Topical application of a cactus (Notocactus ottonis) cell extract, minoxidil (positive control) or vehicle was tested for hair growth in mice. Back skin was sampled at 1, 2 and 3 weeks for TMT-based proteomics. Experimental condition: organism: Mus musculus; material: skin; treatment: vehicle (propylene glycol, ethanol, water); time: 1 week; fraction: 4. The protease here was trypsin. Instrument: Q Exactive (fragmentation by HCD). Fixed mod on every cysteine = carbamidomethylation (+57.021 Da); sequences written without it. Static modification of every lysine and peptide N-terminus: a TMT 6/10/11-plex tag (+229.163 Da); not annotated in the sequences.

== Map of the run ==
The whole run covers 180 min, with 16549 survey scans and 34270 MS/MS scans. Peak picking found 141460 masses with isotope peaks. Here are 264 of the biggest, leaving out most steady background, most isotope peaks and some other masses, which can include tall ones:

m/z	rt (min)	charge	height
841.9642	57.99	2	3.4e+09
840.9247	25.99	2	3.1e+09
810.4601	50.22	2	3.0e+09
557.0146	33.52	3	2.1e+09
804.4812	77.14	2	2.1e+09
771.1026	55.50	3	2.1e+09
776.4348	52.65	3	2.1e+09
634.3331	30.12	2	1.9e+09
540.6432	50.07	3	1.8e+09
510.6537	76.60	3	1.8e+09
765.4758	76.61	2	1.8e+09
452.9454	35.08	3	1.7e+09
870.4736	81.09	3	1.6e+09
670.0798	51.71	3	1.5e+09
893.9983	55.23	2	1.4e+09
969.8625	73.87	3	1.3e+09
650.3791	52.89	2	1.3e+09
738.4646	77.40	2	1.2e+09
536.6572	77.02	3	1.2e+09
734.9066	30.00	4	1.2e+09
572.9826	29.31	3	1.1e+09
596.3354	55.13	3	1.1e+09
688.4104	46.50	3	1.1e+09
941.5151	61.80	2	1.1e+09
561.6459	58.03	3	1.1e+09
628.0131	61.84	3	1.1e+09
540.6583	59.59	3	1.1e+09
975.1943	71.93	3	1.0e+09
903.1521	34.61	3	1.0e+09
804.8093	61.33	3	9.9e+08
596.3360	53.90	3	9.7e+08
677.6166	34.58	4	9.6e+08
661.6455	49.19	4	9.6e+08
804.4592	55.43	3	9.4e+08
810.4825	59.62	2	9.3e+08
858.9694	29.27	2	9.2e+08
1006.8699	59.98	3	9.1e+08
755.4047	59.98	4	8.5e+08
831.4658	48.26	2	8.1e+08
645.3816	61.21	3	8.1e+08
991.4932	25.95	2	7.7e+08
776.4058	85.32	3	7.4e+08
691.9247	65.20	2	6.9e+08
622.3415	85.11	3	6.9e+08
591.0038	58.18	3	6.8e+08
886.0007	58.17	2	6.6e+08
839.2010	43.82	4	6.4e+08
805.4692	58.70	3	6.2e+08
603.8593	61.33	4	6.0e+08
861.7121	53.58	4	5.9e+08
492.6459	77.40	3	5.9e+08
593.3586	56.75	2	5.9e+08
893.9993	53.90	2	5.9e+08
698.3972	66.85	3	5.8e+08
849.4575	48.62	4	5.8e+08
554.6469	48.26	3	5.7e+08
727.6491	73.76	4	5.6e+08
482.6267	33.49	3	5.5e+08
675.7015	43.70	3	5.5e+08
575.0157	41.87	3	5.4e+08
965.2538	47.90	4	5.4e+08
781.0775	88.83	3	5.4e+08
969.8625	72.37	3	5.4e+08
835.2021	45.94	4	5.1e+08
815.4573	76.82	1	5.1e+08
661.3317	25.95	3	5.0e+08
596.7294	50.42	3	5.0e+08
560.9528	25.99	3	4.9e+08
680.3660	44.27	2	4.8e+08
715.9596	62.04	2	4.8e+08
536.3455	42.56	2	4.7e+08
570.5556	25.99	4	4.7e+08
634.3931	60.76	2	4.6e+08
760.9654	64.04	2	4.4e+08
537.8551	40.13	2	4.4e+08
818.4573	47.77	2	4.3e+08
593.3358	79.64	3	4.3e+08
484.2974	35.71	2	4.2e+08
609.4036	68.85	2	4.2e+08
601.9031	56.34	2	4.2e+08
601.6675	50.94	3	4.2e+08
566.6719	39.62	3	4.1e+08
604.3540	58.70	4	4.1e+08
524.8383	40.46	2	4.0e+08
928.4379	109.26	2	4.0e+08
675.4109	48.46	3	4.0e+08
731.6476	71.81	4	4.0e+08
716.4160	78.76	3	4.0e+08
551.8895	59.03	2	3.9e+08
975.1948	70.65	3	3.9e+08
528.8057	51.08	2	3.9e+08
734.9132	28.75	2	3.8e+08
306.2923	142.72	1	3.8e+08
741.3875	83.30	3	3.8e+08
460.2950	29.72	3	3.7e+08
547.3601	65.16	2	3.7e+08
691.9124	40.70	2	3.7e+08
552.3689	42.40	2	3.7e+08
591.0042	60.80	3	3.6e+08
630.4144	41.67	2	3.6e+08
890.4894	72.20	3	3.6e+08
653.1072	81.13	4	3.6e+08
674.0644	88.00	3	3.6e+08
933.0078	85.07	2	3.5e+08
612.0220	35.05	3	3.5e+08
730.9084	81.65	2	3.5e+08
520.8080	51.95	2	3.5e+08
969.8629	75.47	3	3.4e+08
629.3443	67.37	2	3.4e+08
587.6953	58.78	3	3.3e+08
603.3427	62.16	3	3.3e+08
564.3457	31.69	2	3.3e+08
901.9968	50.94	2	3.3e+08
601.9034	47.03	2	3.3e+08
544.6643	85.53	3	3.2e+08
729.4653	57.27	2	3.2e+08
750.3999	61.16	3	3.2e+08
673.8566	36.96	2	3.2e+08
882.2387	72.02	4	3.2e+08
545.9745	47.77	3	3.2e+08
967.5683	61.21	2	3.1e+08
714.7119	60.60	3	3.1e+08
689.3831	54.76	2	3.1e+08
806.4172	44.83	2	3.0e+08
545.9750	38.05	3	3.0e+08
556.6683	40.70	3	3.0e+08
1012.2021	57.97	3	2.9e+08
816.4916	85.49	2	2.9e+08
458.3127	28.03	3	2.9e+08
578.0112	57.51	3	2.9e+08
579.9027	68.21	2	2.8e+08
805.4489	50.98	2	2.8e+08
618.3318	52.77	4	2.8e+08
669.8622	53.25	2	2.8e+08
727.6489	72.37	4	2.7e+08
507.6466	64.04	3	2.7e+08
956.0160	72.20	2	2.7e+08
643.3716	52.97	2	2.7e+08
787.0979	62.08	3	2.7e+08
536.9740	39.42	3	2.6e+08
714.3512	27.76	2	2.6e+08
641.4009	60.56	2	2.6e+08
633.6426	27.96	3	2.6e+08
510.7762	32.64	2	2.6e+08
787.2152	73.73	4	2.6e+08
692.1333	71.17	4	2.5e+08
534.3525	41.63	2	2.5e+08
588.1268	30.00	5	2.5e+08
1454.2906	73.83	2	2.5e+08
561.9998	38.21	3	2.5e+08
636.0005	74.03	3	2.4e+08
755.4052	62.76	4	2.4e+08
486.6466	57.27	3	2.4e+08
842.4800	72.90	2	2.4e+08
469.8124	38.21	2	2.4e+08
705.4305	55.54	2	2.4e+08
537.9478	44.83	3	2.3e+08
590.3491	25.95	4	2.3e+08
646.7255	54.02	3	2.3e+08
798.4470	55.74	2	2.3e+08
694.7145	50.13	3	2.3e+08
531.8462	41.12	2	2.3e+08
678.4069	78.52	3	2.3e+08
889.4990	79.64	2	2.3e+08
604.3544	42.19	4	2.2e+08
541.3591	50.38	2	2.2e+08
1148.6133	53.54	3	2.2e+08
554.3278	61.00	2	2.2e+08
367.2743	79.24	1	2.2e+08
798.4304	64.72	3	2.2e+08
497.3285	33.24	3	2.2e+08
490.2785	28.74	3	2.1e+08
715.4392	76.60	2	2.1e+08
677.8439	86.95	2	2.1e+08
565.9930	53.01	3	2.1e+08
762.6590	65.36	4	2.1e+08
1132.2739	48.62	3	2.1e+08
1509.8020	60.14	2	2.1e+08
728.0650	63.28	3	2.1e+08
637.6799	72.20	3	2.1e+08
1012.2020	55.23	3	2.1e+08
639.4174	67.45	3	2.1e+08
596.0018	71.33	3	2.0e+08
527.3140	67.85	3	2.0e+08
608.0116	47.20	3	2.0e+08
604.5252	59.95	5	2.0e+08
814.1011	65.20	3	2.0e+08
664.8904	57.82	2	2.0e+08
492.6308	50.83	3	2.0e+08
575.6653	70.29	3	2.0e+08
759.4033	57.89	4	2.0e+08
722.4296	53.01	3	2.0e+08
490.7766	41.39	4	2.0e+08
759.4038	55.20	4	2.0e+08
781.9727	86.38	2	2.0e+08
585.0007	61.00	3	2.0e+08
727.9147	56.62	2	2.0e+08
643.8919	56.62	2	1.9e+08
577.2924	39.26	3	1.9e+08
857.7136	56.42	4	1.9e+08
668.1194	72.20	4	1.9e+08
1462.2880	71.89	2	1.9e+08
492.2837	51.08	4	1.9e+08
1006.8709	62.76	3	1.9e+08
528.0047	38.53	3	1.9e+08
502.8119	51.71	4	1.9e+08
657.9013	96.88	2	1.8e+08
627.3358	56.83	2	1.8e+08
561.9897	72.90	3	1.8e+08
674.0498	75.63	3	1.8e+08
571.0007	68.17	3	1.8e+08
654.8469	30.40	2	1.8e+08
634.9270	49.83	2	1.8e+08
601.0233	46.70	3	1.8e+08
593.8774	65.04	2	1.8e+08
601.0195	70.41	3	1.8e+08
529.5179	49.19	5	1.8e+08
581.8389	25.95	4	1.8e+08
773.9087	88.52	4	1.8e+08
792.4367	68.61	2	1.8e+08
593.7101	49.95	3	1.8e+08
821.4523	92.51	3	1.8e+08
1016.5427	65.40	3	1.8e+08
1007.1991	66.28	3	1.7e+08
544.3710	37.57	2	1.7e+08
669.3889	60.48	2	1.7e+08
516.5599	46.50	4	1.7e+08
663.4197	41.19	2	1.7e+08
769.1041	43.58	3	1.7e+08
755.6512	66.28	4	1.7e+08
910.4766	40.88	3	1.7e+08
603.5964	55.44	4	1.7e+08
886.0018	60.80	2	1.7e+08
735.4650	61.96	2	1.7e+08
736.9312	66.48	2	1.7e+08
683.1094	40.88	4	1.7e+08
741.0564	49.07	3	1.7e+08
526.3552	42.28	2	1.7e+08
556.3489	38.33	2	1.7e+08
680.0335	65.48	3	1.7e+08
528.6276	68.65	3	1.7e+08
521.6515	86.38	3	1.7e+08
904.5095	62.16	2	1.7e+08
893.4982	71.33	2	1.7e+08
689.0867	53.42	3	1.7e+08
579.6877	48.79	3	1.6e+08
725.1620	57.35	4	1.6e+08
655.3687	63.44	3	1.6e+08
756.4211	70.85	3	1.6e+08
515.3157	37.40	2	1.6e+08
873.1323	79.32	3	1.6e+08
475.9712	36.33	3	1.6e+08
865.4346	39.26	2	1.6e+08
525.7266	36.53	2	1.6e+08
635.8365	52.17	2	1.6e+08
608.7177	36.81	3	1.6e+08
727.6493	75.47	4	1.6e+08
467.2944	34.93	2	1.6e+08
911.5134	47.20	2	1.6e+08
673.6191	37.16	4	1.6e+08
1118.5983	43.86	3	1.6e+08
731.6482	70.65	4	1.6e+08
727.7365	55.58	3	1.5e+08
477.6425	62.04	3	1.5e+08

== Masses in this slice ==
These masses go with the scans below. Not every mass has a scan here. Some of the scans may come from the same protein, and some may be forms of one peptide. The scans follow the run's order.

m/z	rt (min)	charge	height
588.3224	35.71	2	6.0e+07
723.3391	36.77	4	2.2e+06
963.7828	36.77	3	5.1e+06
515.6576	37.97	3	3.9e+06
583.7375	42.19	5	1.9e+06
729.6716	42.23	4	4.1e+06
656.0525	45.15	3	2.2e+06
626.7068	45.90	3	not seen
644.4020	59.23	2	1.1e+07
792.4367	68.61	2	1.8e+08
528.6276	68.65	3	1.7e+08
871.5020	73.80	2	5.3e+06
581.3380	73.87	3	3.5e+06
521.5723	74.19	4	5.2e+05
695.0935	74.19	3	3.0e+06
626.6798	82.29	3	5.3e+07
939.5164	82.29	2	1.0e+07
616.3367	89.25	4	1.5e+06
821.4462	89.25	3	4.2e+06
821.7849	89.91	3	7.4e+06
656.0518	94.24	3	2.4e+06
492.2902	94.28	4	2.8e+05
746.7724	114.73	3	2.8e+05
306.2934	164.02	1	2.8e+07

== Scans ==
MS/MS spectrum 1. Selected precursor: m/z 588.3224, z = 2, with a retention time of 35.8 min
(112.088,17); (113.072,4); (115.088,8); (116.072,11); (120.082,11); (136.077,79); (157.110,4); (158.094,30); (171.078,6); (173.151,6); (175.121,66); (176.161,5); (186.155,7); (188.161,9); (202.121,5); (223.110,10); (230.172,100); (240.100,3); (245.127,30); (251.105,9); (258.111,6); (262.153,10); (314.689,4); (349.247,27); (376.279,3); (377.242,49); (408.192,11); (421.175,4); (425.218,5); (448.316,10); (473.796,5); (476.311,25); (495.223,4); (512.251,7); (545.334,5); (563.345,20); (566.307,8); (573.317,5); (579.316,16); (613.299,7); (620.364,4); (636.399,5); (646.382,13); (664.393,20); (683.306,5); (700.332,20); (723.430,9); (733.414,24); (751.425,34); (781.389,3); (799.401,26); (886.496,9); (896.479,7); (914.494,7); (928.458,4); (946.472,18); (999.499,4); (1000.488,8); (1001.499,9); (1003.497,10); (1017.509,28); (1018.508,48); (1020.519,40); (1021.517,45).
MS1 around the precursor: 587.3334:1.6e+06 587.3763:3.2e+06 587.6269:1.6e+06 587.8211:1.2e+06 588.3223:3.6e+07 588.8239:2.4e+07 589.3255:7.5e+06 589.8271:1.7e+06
Fragment ions: 175.121 [y1 +R] | 262.153 [y2 +S] | 425.218 [y3 +Y] | 512.251 [y4 +S] | 613.299 [y5 +T] | 700.332 [y6 +S] | 799.401 [y7 +V] | 377.242 [b1 +F] | 476.311 [b2 +V] | 563.345 [b3 +S] | 664.393 [b4 +T] | 751.425 [b5 +S] | 914.494 [b6 +Y] | 157.110 [y1-H2O] | 158.094 [y1-NH3] | 245.127 [y2-NH3] | 408.192 [y3-NH3] | 495.223 [y4-NH3] | 683.306 [y6-NH3] | 781.389 [y7-H2O] | 545.334 [b3-H2O] | 646.382 [b4-H2O] | 733.414 [b5-H2O] | 896.479 [b6-H2O] | 349.247 [a1] | 448.316 [a2] | 636.399 [a4] | 723.430 [a5] | 886.496 [a6] | 579.316 [parent-H2O(2+)] | 223.110 [internal SY-CO] | 251.105 [internal SY] | 112.088 [R-NH3 immonium] | 120.082 [F immonium] | 136.077 [Y immonium] | 230.172 [whole tag]
Top hit: FVSTSYSR
Match probability: 99%
Protein: Keratin, type II cytoskeletal 1 (Krt1, P04104, Mus musculus) (or a close relative)

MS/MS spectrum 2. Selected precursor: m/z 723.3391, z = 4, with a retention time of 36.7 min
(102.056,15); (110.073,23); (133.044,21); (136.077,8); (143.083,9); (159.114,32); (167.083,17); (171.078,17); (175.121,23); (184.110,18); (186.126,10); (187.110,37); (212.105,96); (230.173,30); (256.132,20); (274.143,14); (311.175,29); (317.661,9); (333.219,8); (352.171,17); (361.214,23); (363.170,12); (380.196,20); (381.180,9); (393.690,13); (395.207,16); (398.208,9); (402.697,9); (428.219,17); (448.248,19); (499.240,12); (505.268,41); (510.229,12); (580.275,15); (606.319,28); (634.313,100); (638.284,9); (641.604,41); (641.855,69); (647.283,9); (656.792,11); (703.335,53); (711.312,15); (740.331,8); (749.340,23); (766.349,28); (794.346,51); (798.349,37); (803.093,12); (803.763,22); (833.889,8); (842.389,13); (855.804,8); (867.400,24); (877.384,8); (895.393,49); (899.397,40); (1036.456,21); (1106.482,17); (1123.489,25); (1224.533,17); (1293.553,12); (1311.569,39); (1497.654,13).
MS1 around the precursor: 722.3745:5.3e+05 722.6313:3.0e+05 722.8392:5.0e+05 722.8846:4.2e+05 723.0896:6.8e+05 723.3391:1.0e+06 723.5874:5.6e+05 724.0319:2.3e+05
Fragment ions: 175.121 [y1 +R] | 580.275 [y6] | 711.312 [y7 +M] | 798.349 [y8 +S] | 899.397 [y9 +T] | 1036.456 [y10 +H] | 1123.489 [y11 +S] | 1224.533 [y12 +T] | 1311.569 [y13 +S] | 749.340 [y15(2+) +SV] | 842.389 [y17(2+) +SV] | 361.214 [b1 +M] | 448.248 [b2 +S] | 505.268 [b3 +G] | 634.313 [b4 +E] | 794.346 [b5 +C] | 895.393 [b6 +T] | 1106.482 [b8 +PN] | 1293.553 [y13-H2O] | 647.283 [y13-H2O(2+)] | 740.331 [y15-H2O(2+)] | 877.384 [b6-H2O] | 333.219 [a1] | 606.319 [a4] | 766.349 [a5] | 867.400 [a6] | 159.114 [internal VS-CO] | 184.110 [internal PN-CO] | 187.110 [internal VS] | 212.105 [internal PN] | 256.132 [internal SVS-H2O] | 274.143 [internal SVS] | 311.175 [internal PNV] | 398.208 [internal PNVS] | 102.056 [E immonium] | 110.073 [H immonium] | 133.044 [C(cam) immonium] | 230.173 [whole tag]
Top hit: MSGECTPNVSVSVSTSHTSMSGSSSR selected as M+2
Match probability: 99%
Protein: Keratin, type II cytoskeletal 1 (Krt1, P04104, Mus musculus) (or a close relative)

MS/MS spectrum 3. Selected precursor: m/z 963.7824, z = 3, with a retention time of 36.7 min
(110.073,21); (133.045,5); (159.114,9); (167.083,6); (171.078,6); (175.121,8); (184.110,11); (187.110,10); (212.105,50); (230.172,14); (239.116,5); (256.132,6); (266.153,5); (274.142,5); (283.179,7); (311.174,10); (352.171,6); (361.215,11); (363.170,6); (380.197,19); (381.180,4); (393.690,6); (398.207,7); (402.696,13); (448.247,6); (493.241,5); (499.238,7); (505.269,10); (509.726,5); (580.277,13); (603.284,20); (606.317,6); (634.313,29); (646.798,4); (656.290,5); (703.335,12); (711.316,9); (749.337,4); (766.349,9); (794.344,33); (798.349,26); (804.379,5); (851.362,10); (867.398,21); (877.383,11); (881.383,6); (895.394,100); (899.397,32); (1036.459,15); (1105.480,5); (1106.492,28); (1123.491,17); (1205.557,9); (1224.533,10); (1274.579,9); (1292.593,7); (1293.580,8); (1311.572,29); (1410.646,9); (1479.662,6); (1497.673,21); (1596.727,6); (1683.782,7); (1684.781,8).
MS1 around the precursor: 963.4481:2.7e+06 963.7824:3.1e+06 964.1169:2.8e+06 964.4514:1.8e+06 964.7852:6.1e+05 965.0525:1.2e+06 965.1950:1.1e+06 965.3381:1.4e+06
Fragment ions: 175.121 [y1 +R] | 493.241 [y5] | 580.277 [y6 +S] | 711.316 [y7 +M] | 798.349 [y8 +S] | 899.397 [y9 +T] | 1036.459 [y10 +H] | 1123.491 [y11 +S] | 1224.533 [y12 +T] | 1311.572 [y13 +S] | 656.290 [y13(2+)] | 1410.646 [y14 +V] | 1497.673 [y15 +S] | 749.337 [y15(2+)] | 1683.782 [y17 +SV] | 361.215 [b1 +M] | 448.247 [b2 +S] | 505.269 [b3 +G] | 634.313 [b4 +E] | 794.344 [b5 +C] | 895.394 [b6 +T] | 1106.492 [b8 +PN] | 1205.557 [b9 +V] | 1292.593 [b10 +S] | 881.383 [y9-H2O] | 509.726 [y10-H2O(2+)] | 1105.480 [y11-H2O] | 1479.662 [y15-H2O] | 877.383 [b6-H2O] | 1274.579 [b10-H2O] | 606.317 [a4] | 766.349 [a5] | 867.398 [a6] | 159.114 [internal VS-CO] | 184.110 [internal PN-CO] | 187.110 [internal VS] | 212.105 [internal PN] | 239.116 [internal HT] | 256.132 [internal SVS-H2O] | 274.142 [internal SVS] | 311.174 [internal PNV] | 398.207 [internal PNVS] | 110.073 [H immonium] | 133.045 [C(cam) immonium] | 230.172 [whole tag] | 1684.781 [y17 iso1]
Top hit: MSGECTPNVSVSVSTSHTSMSGSSSR selected as M+1
Match probability: 99%
Protein: Keratin, type II cytoskeletal 1 (Krt1, P04104, Mus musculus) (or a close relative)

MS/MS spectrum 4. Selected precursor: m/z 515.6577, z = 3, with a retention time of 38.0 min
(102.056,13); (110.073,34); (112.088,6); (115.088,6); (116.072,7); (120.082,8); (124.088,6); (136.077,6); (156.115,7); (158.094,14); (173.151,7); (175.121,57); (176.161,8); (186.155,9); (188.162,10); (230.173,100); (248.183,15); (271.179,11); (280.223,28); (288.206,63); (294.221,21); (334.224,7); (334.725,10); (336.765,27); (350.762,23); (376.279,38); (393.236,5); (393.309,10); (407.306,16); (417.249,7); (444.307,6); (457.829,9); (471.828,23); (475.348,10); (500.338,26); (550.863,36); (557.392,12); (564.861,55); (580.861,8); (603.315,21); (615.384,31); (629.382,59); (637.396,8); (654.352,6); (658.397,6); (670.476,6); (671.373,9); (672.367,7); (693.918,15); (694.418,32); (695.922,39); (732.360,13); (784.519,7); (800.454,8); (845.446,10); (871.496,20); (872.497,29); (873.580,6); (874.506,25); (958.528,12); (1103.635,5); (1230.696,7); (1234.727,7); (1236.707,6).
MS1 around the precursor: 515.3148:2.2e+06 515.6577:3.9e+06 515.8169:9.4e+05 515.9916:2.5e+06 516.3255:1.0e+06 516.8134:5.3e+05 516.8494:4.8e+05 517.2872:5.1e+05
Fragment ions: 175.121 [y1 +R] | 288.206 [y2 +I] | 417.249 [y3 +E] | 603.315 [y5 +GE] | 732.360 [y6 +E] | 845.446 [y7 +L] | 958.528 [y8 +L] | 294.221 [b1(2+) +K] | 350.762 [b2(2+) +L] | 407.306 [b3(2+) +L] | 471.828 [b4(2+) +E] | 500.338 [b5(2+) +G] | 564.861 [b6(2+) +E] | 629.382 [b7(2+) +E] | 158.094 [y1-NH3] | 271.179 [y2-NH3] | 102.056 [E immonium] | 112.088 [R-NH3 immonium] | 230.173 [whole tag]
Top hit: KLLEGEEIR
Match probability: 99%
Protein: Keratin, type II cytoskeletal 1 (Krt1, P04104, Mus musculus) (or a close relative)

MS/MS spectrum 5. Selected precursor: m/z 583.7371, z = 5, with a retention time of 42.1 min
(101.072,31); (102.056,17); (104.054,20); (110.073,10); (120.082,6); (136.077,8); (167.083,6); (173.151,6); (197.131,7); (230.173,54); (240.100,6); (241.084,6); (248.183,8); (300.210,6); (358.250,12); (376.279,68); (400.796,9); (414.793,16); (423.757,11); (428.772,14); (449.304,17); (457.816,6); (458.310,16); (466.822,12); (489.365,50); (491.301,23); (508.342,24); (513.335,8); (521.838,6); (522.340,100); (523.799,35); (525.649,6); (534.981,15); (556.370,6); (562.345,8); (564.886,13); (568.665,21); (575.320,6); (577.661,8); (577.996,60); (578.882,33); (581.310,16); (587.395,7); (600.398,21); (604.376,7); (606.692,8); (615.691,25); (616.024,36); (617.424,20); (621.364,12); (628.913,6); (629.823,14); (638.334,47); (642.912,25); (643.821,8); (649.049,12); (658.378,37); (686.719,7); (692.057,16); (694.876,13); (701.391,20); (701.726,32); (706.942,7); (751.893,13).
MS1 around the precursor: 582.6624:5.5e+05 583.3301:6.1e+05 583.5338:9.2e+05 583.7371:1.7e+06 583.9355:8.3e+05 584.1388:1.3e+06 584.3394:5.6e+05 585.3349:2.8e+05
Fragment ions: 376.279 [y1 +K] | 562.345 [y3 +GE] | 423.757 [y5(2+) +QR] | 523.799 [y7(2+) +AE] | 581.310 [y8(2+) +D] | 638.334 [y9(2+) +N] | 694.876 [y10(2+) +I] | 751.893 [y11(2+) +N] | 358.250 [b2(2+) +KQ] | 414.793 [b3(2+) +I] | 458.310 [b4(2+) +S] | 522.340 [b5(2+) +Q] | 578.882 [b6(2+) +I] | 642.912 [b7(2+) +Q] | 706.942 [b8(2+) +Q] | 629.823 [y9-NH3(2+)] | 449.304 [b4-H2O(2+)] | 513.335 [b5-H2O(2+)] | 101.072 [Q immonium] | 102.056 [E immonium] | 230.173 [whole tag]
Top hit: KQISQIQQNINDAEQRGEK
Match probability: 99%
Protein: Keratin, type II cytoskeletal 1 (Krt1, P04104, Mus musculus) (or a close relative)

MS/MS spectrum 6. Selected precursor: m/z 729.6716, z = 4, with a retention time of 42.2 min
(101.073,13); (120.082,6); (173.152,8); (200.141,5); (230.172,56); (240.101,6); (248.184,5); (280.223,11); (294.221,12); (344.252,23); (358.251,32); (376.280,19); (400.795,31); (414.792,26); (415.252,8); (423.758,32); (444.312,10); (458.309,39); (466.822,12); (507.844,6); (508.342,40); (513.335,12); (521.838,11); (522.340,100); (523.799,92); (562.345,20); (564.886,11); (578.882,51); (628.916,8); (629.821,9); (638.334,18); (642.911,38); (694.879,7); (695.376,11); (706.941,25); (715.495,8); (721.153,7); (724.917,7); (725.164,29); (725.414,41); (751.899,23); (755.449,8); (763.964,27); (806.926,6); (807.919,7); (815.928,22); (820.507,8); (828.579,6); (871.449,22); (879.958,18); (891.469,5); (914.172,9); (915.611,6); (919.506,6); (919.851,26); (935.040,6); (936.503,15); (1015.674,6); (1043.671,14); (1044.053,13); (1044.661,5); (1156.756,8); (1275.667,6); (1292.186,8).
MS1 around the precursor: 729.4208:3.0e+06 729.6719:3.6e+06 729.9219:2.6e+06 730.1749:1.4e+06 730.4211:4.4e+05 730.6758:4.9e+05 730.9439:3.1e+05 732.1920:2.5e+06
Fragment ions: 376.280 [y1 +K] | 562.345 [y3 +GE] | 423.758 [y5(2+) +QR] | 523.799 [y7(2+) +AE] | 1275.667 [y9 +ND] | 638.334 [y9(2+)] | 694.879 [y10(2+) +I] | 751.899 [y11(2+) +N] | 815.928 [y12(2+) +Q] | 879.958 [y13(2+) +Q] | 936.503 [y14(2+) +I] | 1044.053 [y16(2+) +SQ] | 294.221 [b1(2+) +K] | 715.495 [b2 +Q] | 358.251 [b2(2+)] | 828.579 [b3 +I] | 414.792 [b3(2+)] | 915.611 [b4 +S] | 458.309 [b4(2+)] | 1043.671 [b5 +Q] | 522.340 [b5(2+)] | 1156.756 [b6 +I] | 578.882 [b6(2+)] | 642.911 [b7(2+) +Q] | 706.941 [b8(2+) +Q] | 763.964 [b9(2+) +N] | 820.507 [b10(2+) +I] | 935.040 [b12(2+) +ND] | 629.821 [y9-NH3(2+)] | 806.926 [y12-H2O(2+)] | 871.449 [y13-NH3(2+)] | 513.335 [b5-H2O(2+)] | 755.449 [b9-NH3(2+)] | 1015.674 [a5] | 724.917 [parent-H2O(4+)] | 725.164 [parent-NH3(4+)] | 101.073 [Q immonium] | 230.172 [whole tag] | 695.376 [y10(2+) iso1] | 725.414 [parent-NH3(4+) iso1]
Top hit: KQISQIQQNINDAEQRGEK selected as M+1
Match probability: 99%
Protein: Keratin, type II cytoskeletal 1 (Krt1, P04104, Mus musculus) (or a close relative)

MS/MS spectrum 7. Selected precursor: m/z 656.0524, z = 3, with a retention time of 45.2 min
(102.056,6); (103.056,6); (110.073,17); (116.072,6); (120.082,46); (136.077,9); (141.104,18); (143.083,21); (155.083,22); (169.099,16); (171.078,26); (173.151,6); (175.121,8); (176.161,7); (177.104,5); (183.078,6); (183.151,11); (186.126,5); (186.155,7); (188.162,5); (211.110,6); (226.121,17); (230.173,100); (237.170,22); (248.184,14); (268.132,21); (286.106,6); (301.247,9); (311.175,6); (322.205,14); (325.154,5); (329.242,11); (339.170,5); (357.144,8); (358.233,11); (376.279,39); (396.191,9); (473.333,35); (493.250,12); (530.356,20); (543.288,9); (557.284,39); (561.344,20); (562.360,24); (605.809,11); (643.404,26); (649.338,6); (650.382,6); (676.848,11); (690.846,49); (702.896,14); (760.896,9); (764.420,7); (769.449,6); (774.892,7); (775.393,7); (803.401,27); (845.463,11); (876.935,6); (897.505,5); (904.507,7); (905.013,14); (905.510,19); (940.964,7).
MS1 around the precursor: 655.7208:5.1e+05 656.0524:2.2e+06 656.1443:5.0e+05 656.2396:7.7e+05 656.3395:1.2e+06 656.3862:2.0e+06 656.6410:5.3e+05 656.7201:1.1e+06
Fragment ions: 376.279 [y1 +K] | 562.360 [y2 +W] | 764.420 [y4 +SD] | 561.344 [y5(2+) +K] | 329.242 [b1 +V] | 845.463 [b6] | 702.896 [b9(2+) +KSD] | 301.247 [a1] | 650.382 [parent-NH3(3+)] | 230.173 [whole tag]
Top hit: VSSINDKSDWK
Match probability: 90%
Protein: Unconventional myosin-Ic (Myo1c, Q9WTI7, Mus musculus)

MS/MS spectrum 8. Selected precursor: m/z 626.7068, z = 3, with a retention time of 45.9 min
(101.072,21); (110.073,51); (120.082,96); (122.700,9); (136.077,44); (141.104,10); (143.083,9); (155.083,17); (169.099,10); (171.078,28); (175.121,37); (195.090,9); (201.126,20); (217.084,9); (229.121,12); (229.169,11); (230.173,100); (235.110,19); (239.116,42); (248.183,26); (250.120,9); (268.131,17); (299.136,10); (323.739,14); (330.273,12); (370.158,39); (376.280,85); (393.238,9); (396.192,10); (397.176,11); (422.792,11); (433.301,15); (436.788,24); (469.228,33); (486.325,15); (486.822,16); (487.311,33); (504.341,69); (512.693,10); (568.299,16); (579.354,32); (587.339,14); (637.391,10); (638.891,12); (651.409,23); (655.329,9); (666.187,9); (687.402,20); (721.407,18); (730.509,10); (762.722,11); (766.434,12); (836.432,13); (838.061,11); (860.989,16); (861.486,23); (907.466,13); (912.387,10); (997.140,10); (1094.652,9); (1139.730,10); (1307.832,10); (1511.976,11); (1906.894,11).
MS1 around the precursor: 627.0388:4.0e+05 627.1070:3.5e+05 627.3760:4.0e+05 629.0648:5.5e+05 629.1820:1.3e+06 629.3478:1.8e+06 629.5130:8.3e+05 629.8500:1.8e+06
Fragment ions: 175.121 [y1 +R] | 487.311 [y4 +AQI] | 721.407 [y6 +FS] | 836.432 [y7 +D] | 907.466 [y8 +A] | 436.788 [b4(2+)] | 486.325 [b5(2+) +V] | 579.354 [b7(2+) +AD] | 687.402 [b9-H2O(2+)] | 101.072 [Q immonium] | 120.082 [F immonium] | 230.173 [whole tag] | 486.822 [b5(2+) iso1]
Top hit: KSPTVADFSAQIR
Match probability: 75%
Lower-ranked matches: other 25%
Protein: Cullin-associated NEDD8-dissociated protein 2 (Cand2, Q6ZQ73, Mus musculus), if the peptide is right

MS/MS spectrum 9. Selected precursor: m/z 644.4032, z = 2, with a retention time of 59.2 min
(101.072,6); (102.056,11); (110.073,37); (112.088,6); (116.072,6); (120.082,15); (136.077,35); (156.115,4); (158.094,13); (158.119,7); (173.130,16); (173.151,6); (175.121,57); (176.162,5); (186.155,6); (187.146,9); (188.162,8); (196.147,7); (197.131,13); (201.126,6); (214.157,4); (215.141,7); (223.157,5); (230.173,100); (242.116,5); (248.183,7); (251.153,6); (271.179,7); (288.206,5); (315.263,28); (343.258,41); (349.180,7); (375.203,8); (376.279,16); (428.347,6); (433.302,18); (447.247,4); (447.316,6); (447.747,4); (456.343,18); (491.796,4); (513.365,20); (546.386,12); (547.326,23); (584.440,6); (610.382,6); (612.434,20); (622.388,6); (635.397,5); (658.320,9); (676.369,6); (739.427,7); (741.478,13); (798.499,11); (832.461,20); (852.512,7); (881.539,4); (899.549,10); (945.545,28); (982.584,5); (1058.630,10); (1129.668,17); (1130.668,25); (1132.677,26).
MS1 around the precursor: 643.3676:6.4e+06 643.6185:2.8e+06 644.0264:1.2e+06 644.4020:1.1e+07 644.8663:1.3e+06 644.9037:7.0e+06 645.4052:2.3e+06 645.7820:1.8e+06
Fragment ions: 175.121 [y1 +R] | 288.206 [y2 +L] | 547.326 [y5 +GTT] | 676.369 [y6 +E] | 832.461 [y8 +GV] | 945.545 [y9 +L] | 343.258 [b1 +L] | 456.343 [b2 +L] | 513.365 [b3 +G] | 612.434 [b4 +V] | 741.478 [b5 +E] | 798.499 [b6 +G] | 899.549 [b7 +T] | 158.094 [y1-NH3] | 271.179 [y2-NH3] | 881.539 [b7-H2O] | 982.584 [b8-H2O] | 315.263 [a1] | 428.347 [a2] | 584.440 [a4] | 635.397 [parent-H2O(2+)] | 102.056 [E immonium] | 112.088 [R-NH3 immonium] | 230.173 [whole tag]
Top hit: LLGVEGTTLR
Match probability: 99%
Protein: Unconventional myosin-Ic (Myo1c, Q9WTI7, Mus musculus)

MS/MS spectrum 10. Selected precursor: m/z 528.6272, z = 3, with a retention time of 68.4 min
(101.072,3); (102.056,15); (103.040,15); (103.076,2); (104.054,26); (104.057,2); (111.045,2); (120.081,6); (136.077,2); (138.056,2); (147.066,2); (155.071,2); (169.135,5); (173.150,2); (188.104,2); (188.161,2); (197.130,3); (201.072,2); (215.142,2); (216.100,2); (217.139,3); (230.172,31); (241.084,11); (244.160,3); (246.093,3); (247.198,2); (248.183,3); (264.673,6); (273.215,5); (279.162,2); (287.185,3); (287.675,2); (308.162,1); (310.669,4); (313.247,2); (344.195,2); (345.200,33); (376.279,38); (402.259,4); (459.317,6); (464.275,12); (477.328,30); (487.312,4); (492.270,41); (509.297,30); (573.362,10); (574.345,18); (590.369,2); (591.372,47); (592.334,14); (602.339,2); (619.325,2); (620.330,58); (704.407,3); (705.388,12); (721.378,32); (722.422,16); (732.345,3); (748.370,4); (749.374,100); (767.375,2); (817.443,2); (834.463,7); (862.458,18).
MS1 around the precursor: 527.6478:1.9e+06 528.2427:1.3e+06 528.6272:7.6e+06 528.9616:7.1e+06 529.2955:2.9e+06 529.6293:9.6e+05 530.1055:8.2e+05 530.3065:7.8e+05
Fragment ions: 376.279 [y1 +K] | 477.328 [y2 +T] | 591.372 [y3 +N] | 345.200 [b1 +D] | 492.270 [b2 +F] | 620.330 [b3 +Q] | 749.374 [b4 +E] | 862.458 [b5 +L] | 459.317 [y2-H2O] | 573.362 [y3-H2O] | 574.345 [y3-NH3] | 287.185 [y3-H2O(2+)] | 287.675 [y3-NH3(2+)] | 704.407 [y4-H2O] | 705.388 [y4-NH3] | 732.345 [b4-NH3] | 464.275 [a2] | 592.334 [a3] | 721.378 [a4] | 834.463 [a5] | 188.104 [internal NT-CO] | 216.100 [internal NT] | 246.093 [internal MN] | 101.072 [Q immonium] | 102.056 [E immonium] | 104.054 [M immonium] | 120.081 [F immonium] | 230.172 [whole tag]
Top hit: DFQELMNTK
Match probability: 99%
Protein: Keratin, type II cytoskeletal 1 (Krt1, P04104, Mus musculus) (or a close relative)

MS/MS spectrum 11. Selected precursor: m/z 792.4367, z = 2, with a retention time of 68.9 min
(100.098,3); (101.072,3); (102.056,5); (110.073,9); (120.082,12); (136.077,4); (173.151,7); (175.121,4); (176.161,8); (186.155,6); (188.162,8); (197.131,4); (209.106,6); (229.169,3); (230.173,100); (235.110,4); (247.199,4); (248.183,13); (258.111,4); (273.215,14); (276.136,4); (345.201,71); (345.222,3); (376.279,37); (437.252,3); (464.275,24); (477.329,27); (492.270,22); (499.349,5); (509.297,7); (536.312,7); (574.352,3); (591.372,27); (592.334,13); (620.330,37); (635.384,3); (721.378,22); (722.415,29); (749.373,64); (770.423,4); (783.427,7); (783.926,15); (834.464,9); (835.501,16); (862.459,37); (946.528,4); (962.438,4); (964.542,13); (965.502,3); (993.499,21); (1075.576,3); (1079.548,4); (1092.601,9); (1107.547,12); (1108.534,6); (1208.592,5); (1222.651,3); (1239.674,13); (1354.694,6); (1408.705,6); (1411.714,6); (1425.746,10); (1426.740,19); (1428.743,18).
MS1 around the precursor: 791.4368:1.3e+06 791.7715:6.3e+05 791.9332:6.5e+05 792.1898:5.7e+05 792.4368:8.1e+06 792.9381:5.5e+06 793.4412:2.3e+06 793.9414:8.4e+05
Same neutral mass as scan 10, in a different charge state and at about the same time. The peaks in common include that scan's b1, b2, b3, b4, b5, y1, y2 and y3.
Fragment ions: 376.279 [y1 +K] | 477.329 [y2 +T] | 591.372 [y3 +N] | 722.415 [y4 +M] | 835.501 [y5 +L] | 964.542 [y6 +E] | 1092.601 [y7 +Q] | 1239.674 [y8 +F] | 345.201 [b1 +D] | 492.270 [b2 +F] | 620.330 [b3 +Q] | 749.373 [b4 +E] | 862.459 [b5 +L] | 993.499 [b6 +M] | 1107.547 [b7 +N] | 1208.592 [b8 +T] | 946.528 [y6-H2O] | 1075.576 [y7-NH3] | 1222.651 [y8-NH3] | 464.275 [a2] | 592.334 [a3] | 721.378 [a4] | 834.464 [a5] | 965.502 [a6] | 1079.548 [a7] | 783.427 [parent-H2O(2+)] | 783.926 [parent-NH3(2+)] | 258.111 [internal QE] | 276.136 [internal FQ] | 101.072 [Q immonium] | 102.056 [E immonium] | 120.082 [F immonium] | 230.173 [whole tag]
Top hit: DFQELMNTK
Match probability: 99%
Protein: Keratin, type II cytoskeletal 1 (Krt1, P04104, Mus musculus) (or a close relative)

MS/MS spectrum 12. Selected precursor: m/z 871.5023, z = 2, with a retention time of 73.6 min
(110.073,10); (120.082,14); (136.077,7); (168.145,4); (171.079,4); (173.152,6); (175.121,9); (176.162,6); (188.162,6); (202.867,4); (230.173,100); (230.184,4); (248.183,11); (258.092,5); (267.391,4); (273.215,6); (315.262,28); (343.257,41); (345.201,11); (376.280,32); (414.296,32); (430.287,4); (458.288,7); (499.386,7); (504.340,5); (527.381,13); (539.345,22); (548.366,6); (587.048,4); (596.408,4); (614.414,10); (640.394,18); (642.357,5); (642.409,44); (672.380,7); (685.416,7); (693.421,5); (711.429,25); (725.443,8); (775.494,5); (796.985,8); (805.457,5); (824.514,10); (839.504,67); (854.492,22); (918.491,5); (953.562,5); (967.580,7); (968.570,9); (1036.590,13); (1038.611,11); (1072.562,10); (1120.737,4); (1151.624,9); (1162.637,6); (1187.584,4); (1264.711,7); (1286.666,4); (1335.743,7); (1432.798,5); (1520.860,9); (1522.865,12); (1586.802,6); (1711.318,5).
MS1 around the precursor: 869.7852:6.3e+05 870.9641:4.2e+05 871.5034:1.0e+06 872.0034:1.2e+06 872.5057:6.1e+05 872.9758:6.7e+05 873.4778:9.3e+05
Fragment ions: 376.280 [y1 +K] | 539.345 [y2 +Y] | 640.394 [y3 +T] | 711.429 [y4 +A] | 824.514 [y5 +I] | 953.562 [y6 +E] | 343.257 [b1 +L] | 414.296 [b2 +A] | 527.381 [b3 +L] | 642.409 [b4 +D] | 918.491 [b6 +M[Oxidation]E] | 693.421 [y4-H2O] | 1151.624 [y8-CH4SO] | 1264.711 [y9-CH4SO] | 1335.743 [y10-CH4SO] | 725.443 [b5-CH4SO] | 854.492 [b6-CH4SO] | 967.580 [b7-CH4SO] | 1038.611 [b8-CH4SO] | 315.262 [a1] | 499.386 [a3] | 614.414 [a4] | 839.504 [parent-CH4SO(2+)] | 136.077 [Y immonium] | 230.173 [whole tag]
Top hit: LALDM[Oxidation]EIATYK
Match probability: 99%
Protein: Keratin, type II cytoskeletal 1 (Krt1, P04104, Mus musculus) (or a close relative)

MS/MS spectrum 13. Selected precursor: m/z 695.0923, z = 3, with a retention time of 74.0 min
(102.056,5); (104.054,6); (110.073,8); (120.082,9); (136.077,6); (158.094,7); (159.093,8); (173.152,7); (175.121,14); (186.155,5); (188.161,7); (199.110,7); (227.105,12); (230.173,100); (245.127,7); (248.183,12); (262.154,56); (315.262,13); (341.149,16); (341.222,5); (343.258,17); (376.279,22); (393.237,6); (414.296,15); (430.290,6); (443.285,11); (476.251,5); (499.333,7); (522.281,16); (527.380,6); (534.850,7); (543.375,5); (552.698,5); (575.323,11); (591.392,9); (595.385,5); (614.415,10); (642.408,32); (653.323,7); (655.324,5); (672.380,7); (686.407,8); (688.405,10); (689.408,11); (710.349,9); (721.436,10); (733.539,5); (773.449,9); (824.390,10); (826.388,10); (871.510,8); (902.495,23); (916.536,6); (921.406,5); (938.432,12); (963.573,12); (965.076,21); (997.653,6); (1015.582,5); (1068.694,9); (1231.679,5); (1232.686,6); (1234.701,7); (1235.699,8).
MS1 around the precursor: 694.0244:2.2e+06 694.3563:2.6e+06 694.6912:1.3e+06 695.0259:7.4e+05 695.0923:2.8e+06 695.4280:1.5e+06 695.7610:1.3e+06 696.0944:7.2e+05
Against scan 12, the neutral mass is about 341.27 Da heavier. The peaks in common include that scan's b1, b2, b3, b4 and y1.
Fragment ions: 376.279 [y1 +K] | 733.539 [y2 +K] | 997.653 [y4 +TY] | 499.333 [y4(2+)] | 1068.694 [y5 +A] | 534.850 [y5(2+)] | 591.392 [y6(2+) +I] | 721.436 [y8(2+) +ME] | 343.258 [b1 +L] | 414.296 [b2 +A] | 527.380 [b3 +L] | 642.408 [b4 +D] | 773.449 [b5 +M] | 902.495 [b6 +E] | 1015.582 [b7 +I] | 315.262 [a1] | 614.415 [a4] | 102.056 [E immonium] | 104.054 [M immonium] | 136.077 [Y immonium] | 230.173 [whole tag]
Top hit: LALDMEIATYKK
Match probability: 99%
Protein: Keratin, type II cytoskeletal 1 (Krt1, P04104, Mus musculus) (or a close relative)
Likely co-fragmented peptide: YEMGNNPENLLVVDSR (3+, m/z 693.69): 175.121 [y1] | 262.154 [y2] | 476.251 [y4] | 522.281 [b2] | 575.323 [y5] | 653.323 [b3] | 688.405 [y6] | 710.349 [b4] | 824.390 [b5] | 938.432 [b6]

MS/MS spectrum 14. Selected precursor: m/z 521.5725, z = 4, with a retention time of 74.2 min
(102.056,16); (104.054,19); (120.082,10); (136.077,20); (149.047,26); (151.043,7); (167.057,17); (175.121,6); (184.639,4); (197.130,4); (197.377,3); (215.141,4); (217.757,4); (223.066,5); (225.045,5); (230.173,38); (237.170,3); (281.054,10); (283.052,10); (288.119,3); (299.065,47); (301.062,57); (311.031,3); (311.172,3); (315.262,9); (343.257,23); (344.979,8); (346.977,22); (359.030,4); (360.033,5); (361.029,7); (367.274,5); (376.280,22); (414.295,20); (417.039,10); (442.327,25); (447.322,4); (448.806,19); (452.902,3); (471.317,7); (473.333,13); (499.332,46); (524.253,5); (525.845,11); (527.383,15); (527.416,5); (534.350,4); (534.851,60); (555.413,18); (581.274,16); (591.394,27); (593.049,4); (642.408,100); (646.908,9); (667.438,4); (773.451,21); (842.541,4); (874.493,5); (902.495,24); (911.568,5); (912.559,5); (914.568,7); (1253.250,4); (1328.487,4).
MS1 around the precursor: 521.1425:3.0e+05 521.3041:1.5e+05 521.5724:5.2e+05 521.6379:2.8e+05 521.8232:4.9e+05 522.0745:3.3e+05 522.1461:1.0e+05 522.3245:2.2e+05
The same neutral mass as scan 13, in a different charge state and at about the same time. Recurring here: that scan's b3, b4, b5, b6, y1, y4(2+), y5(2+) and y6(2+).
Fragment ions: 376.280 [y1 +K] | 367.274 [y2(2+) +K] | 448.806 [y3(2+) +Y] | 499.332 [y4(2+) +T] | 534.851 [y5(2+) +A] | 591.394 [y6(2+) +I] | 343.257 [b1 +L] | 414.295 [b2 +A] | 527.383 [b3 +L] | 642.408 [b4 +D] | 773.451 [b5 +M] | 902.495 [b6 +E] | 525.845 [y5-H2O(2+)] | 646.908 [y7-H2O(2+)] | 315.262 [a1] | 102.056 [E immonium] | 104.054 [M immonium] | 136.077 [Y immonium] | 230.173 [whole tag]
Top hit: LALDMEIATYKK
Match probability: 99%
Protein: Keratin, type II cytoskeletal 1 (Krt1, P04104, Mus musculus) (or a close relative)

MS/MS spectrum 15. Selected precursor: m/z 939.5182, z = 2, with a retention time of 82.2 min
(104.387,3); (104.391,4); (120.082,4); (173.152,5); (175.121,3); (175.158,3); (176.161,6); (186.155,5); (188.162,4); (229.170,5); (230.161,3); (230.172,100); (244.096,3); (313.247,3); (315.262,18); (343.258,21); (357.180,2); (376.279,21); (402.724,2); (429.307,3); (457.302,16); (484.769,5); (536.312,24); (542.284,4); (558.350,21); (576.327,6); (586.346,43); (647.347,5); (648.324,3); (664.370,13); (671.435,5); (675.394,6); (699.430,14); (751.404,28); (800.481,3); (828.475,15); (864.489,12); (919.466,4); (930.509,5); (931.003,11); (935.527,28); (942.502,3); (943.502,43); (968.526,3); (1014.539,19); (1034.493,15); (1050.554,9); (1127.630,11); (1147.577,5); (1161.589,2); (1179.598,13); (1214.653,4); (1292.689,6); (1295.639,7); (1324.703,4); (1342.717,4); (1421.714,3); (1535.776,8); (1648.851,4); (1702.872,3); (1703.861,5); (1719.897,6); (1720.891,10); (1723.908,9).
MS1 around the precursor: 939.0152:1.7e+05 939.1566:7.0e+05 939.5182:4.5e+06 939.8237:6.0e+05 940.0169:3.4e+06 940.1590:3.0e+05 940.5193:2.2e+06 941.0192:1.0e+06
Fragment ions: 376.279 [y1 +K] | 536.312 [y2 +C] | 664.370 [y3 +Q] | 751.404 [y4 +S] | 864.489 [y5 +L] | 935.527 [y6 +A] | 1050.554 [y7 +D] | 1179.598 [y8 +E] | 1292.689 [y9 +I] | 1535.776 [y11 +NE] | 343.258 [b1 +L] | 457.302 [b2 +N] | 586.346 [b3 +E] | 699.430 [b4 +I] | 828.475 [b5 +E] | 943.502 [b6 +D] | 1014.539 [b7 +A] | 1127.630 [b8 +L] | 1214.653 [b9 +S] | 1342.717 [b10 +Q] | 647.347 [y3-NH3] | 1161.589 [y8-H2O] | 1324.703 [b10-H2O] | 315.262 [a1] | 429.307 [a2] | 558.350 [a3] | 671.435 [a4] | 800.481 [a5] | 930.509 [parent-H2O(2+)] | 931.003 [parent-NH3(2+)] | 244.096 [internal NE] | 357.180 [internal NEI] | 230.172 [whole tag]
Top hit: LNEIEDALSQCK
Match probability: 99%
Protein: Keratin, type II cytoskeletal 1 (Krt1, P04104, Mus musculus) (or a close relative)

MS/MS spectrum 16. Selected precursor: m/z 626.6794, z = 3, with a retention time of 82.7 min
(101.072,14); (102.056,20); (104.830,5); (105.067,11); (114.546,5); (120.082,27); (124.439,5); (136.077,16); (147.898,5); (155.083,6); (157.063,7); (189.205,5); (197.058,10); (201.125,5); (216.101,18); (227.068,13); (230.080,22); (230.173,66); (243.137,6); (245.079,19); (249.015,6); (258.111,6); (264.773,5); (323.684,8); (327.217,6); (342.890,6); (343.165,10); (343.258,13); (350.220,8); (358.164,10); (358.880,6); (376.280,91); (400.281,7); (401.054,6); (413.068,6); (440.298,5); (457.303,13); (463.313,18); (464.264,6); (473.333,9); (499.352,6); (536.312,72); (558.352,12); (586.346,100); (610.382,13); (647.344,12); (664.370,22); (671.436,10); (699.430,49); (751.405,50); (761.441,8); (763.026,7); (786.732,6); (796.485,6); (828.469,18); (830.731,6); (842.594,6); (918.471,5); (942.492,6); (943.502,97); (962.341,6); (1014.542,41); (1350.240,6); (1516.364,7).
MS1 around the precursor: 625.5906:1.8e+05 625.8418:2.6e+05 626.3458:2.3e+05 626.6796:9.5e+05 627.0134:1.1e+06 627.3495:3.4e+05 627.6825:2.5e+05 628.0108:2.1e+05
Same neutral mass as scan 15, in a different charge state. Recurring here: scan 15's b4, b5, b6, b7, y1, y2, y3 and y4.
Fragment ions: 376.280 [y1 +K] | 536.312 [y2 +C] | 664.370 [y3 +Q] | 751.405 [y4 +S] | 343.258 [b1 +L] | 457.303 [b2 +N] | 586.346 [b3 +E] | 699.430 [b4 +I] | 828.469 [b5 +E] | 943.502 [b6 +D] | 1014.542 [b7 +A] | 647.344 [y3-NH3] | 558.352 [a3] | 671.436 [a4] | 201.125 [internal LS] | 216.101 [internal SQ] | 227.068 [internal ED-H2O] | 243.137 [internal EI] | 245.079 [internal ED] | 358.164 [internal IED] | 101.072 [Q immonium] | 102.056 [E immonium] | 230.173 [whole tag]
Top hit: LNEIEDALSQCK
Match probability: 99%
Protein: Keratin, type II cytoskeletal 1 (Krt1, P04104, Mus musculus) (or a close relative)

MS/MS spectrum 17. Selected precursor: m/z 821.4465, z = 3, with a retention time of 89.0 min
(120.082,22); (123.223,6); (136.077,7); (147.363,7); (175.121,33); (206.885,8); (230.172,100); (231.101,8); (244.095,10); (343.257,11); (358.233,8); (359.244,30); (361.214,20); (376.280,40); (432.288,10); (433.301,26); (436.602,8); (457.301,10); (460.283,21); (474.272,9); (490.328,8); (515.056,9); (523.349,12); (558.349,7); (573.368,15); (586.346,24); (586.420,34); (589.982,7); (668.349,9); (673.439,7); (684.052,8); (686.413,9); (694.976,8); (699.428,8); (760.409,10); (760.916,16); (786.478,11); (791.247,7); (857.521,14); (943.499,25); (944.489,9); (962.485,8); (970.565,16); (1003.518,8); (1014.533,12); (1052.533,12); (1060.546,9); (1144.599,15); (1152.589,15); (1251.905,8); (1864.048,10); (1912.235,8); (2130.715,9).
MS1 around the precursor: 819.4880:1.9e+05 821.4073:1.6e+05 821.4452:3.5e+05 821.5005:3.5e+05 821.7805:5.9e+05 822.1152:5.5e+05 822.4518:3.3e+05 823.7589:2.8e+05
Against scan 15, this peptide measures about 584.30 Da heavier. Recurring here: scan 15's b1, b2, b3, b4, b6 and b7.
Fragment ions: 175.121 [y1 +R] | 359.244 [y3 +LA] | 474.272 [y4 +D] | 668.349 [y9(2+)] | 760.409 [y11(2+) +AL] | 1003.518 [y15(2+)] | 1060.546 [y16(2+) +N] | 343.257 [b1 +L] | 457.301 [b2 +N] | 586.346 [b3 +E] | 699.428 [b4 +I] | 943.499 [b6 +ED] | 1014.533 [b7 +A] | 1052.533 [b14(2+)] | 1144.599 [b16(2+) +LA] | 558.349 [a3] | 230.172 [whole tag] | 760.916 [y11(2+) iso1]
Top hit: LNEIEDALSQCKEDLAR
Match probability: 99%
Protein: Keratin, type II cytoskeletal 1 (Krt1, P04104, Mus musculus) (or a close relative)
Likely co-fragmented peptide: MVLVNAVYFK (2+, m/z 821.50): 376.280 [y1] | 460.283 [b2] | 523.349 [y2] | 573.368 [b3] | 686.413 [y3] | 786.478 [b5] | 857.521 [b6] | 970.565 [y6]

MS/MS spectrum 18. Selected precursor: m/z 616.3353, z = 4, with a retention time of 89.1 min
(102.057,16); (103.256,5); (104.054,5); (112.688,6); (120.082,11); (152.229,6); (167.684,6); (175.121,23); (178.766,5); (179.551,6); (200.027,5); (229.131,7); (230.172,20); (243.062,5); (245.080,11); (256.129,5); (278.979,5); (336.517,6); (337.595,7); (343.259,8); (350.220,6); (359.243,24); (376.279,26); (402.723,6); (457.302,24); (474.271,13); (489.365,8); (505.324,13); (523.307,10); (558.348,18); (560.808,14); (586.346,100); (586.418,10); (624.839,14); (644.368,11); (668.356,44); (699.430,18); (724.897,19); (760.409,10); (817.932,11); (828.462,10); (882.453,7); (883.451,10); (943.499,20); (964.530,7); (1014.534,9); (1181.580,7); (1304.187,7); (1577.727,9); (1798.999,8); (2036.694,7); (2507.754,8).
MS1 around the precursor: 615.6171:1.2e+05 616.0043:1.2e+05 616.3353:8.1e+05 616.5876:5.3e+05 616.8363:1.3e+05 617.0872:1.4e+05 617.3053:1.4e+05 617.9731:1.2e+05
Same neutral mass as scan 17, in a different charge state and at about the same time. The peaks in common include that scan's b4, b6, b7, y1, y3, y4, y9(2+) and y11(2+).
Fragment ions: 175.121 [y1 +R] | 359.243 [y3 +LA] | 474.271 [y4 +D] | 560.808 [y7(2+) +CKE] | 624.839 [y8(2+) +Q] | 668.356 [y9(2+) +S] | 724.897 [y10(2+) +L] | 760.409 [y11(2+) +A] | 817.932 [y12(2+) +D] | 882.453 [y13(2+) +E] | 343.259 [b1 +L] | 457.302 [b2 +N] | 586.346 [b3 +E] | 699.430 [b4 +I] | 943.499 [b6 +ED] | 1014.534 [b7 +A] | 229.131 [y2-NH3] | 558.348 [a3] | 245.080 [internal ED] | 102.057 [E immonium] | 230.172 [whole tag]
Top hit: LNEIEDALSQCKEDLAR
Match probability: 99%
Protein: Keratin, type II cytoskeletal 1 (Krt1, P04104, Mus musculus) (or a close relative)

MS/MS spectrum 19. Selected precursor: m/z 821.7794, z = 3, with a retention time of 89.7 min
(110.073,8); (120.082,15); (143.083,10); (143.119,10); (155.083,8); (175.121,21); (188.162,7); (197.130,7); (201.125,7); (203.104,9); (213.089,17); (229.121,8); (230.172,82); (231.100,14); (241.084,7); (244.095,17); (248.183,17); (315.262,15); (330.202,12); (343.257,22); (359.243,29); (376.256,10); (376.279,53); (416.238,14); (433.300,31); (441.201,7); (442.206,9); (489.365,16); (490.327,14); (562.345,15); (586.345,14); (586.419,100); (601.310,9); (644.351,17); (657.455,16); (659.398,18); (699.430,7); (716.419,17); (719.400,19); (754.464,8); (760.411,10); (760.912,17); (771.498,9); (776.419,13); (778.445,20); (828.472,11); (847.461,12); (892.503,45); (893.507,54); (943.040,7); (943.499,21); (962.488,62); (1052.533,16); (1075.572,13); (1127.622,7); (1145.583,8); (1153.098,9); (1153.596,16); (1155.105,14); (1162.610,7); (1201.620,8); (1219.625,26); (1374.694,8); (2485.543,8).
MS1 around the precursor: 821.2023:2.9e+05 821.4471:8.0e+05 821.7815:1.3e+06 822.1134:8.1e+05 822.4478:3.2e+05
Fragment ions: 175.121 [y1 +R] | 359.243 [y3 +LA] | 760.411 [y11(2+)] | 343.257 [b1 +L] | 586.345 [b3 +NE] | 699.430 [b4 +I] | 828.472 [b5 +E] | 943.499 [b6 +D] | 1127.622 [b8 +AL] | 1052.533 [b14(2+)] | 315.262 [a1] | 230.172 [whole tag] | 760.912 [y11(2+) iso1]
Top hit: LNEIEDALSQCKEDLAR selected as M+1
Match probability: 99%
Protein: Keratin, type II cytoskeletal 1 (Krt1, P04104, Mus musculus) (or a close relative)

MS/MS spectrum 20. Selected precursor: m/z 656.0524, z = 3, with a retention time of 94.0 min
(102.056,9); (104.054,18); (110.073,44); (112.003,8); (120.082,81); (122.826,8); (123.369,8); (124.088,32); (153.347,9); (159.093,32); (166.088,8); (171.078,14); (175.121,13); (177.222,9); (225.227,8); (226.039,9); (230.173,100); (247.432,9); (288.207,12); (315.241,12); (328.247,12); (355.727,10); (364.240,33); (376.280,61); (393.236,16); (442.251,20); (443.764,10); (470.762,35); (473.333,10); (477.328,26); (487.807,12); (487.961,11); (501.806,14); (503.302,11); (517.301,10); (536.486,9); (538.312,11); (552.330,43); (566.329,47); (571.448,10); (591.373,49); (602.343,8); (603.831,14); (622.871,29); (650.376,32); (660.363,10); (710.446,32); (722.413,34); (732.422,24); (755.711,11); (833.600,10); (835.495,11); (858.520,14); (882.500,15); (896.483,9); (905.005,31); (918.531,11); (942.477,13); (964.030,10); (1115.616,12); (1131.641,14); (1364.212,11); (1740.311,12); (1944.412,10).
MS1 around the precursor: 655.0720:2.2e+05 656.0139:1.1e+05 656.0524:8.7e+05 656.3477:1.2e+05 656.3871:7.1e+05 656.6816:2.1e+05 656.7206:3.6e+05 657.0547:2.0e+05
Compared with scan 10, the neutral mass is about 382.28 Da heavier. Recurring here: scan 10's y1, y2 and y3. Moved by the same mass: scan 10's b4 to 1131.641 (b7 here).
Fragment ions: 376.280 [y1 +K] | 477.328 [y2 +T] | 591.373 [y3 +N] | 722.413 [y4 +M] | 835.495 [y5 +L] | 364.240 [b4(2+)] | 501.806 [b6(2+) +FQ] | 1131.641 [b7 +E] | 566.329 [b7(2+)] | 622.871 [b8(2+) +L] | 710.446 [b4-NH3] | 355.727 [b4-NH3(2+)] | 650.376 [parent-NH3(3+)] | 102.056 [E immonium] | 104.054 [M immonium] | 120.082 [F immonium] | 230.173 [whole tag]
Top hit: LLRDFQELMNTK
Match probability: 99%
Protein: Keratin, type II cytoskeletal 1 (Krt1, P04104, Mus musculus) (or a close relative)

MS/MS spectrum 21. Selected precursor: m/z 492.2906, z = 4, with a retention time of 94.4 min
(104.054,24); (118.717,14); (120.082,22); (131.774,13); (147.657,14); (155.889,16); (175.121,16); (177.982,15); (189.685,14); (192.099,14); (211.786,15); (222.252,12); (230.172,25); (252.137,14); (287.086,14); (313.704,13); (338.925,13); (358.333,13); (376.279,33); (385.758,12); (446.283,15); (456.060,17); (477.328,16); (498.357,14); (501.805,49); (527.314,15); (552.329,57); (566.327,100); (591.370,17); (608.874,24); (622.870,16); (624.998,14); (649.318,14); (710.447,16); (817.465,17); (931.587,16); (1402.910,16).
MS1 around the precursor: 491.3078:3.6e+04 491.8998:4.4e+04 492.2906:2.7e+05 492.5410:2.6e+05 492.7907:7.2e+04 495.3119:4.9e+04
The same neutral mass as scan 20, in a different charge state and at about the same time. Shared peaks include scan 20's b6(2+), b7(2+), b8(2+), y1, y2 and y3.
Fragment ions: 376.279 [y1 +K] | 477.328 [y2 +T] | 591.370 [y3 +N] | 501.805 [b6(2+)] | 566.327 [b7(2+) +E] | 622.870 [b8(2+) +L] | 710.447 [b4-NH3] | 104.054 [M immonium] | 120.082 [F immonium] | 230.172 [whole tag]
Top hit: LLRDFQELMNTK
Match probability: 99%
Protein: Keratin, type II cytoskeletal 1 (Krt1, P04104, Mus musculus) (or a close relative)

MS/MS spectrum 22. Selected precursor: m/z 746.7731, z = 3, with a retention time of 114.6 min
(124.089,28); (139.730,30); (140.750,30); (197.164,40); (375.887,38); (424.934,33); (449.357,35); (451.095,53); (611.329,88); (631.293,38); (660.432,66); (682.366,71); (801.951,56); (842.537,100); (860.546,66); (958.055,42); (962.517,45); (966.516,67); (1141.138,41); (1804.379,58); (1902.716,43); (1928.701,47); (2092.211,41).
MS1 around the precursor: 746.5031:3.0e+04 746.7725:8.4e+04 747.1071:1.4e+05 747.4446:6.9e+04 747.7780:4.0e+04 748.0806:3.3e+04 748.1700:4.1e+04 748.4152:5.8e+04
Fragment ions: 611.329 [y6] | 682.366 [y7 +A] | 966.516 [y10 +GQV] | 660.432 [b4] | 860.546 [b6 +LS] | 842.537 [b6-H2O]
Top hit: VLAFLSLAEVGQVAGPGPQR
Match probability: 90%
Protein: Cullin-associated NEDD8-dissociated protein 2 (Cand2, Q6ZQ73, Mus musculus)

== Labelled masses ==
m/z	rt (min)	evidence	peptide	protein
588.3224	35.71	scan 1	FVSTSYSR	Krt1 (or a close relative)
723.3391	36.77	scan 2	MSGECTPNVSVSVSTSHTSMSGSSSR selected as M+2	Krt1 (or a close relative)
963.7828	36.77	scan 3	MSGECTPNVSVSVSTSHTSMSGSSSR selected as M+1	Krt1 (or a close relative)
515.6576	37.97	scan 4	KLLEGEEIR	Krt1 (or a close relative)
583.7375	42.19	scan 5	KQISQIQQNINDAEQRGEK	Krt1 (or a close relative)
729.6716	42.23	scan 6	KQISQIQQNINDAEQRGEK selected as M+1	Krt1 (or a close relative)
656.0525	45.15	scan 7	VSSINDKSDWK	Myo1c
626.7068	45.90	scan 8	KSPTVADFSAQIR (uncertain)	Cand2, if the peptide is right
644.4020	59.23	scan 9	LLGVEGTTLR	Myo1c
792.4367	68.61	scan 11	DFQELMNTK	Krt1 (or a close relative)
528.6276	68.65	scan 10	DFQELMNTK	Krt1 (or a close relative)
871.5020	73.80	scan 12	LALDM[Oxidation]EIATYK	Krt1 (or a close relative)
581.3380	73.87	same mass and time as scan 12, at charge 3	LALDM[Oxidation]EIATYK	Krt1 (or a close relative)
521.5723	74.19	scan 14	LALDMEIATYKK	Krt1 (or a close relative)
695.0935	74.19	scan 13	LALDMEIATYKK	Krt1 (or a close relative)
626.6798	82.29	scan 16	LNEIEDALSQCK	Krt1 (or a close relative)
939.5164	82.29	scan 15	LNEIEDALSQCK	Krt1 (or a close relative)
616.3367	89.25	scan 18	LNEIEDALSQCKEDLAR	Krt1 (or a close relative)
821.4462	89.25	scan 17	LNEIEDALSQCKEDLAR	Krt1 (or a close relative)
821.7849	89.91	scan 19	LNEIEDALSQCKEDLAR selected as M+1	Krt1 (or a close relative)
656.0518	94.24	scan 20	LLRDFQELMNTK	Krt1 (or a close relative)
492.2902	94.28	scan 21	LLRDFQELMNTK	Krt1 (or a close relative)
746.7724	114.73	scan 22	VLAFLSLAEVGQVAGPGPQR	Cand2
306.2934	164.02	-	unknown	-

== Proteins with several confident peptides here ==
- Scans 1, 2, 3, 4, 5, 6, 10, 11, 12, 13, 14, 15, 16, 17, 18, 19, 20 and 21: 10 peptides of Keratin, type II cytoskeletal 1 (Krt1, P04104, Mus musculus). These scans cover residues 425-443, 452-526 and 627-634 of its 637 residues.
- Scans 7 and 9: 2 peptides of Unconventional myosin-Ic (Myo1c, Q9WTI7, Mus musculus). These scans cover residues 275-285 and 341-350 of its 1063 residues.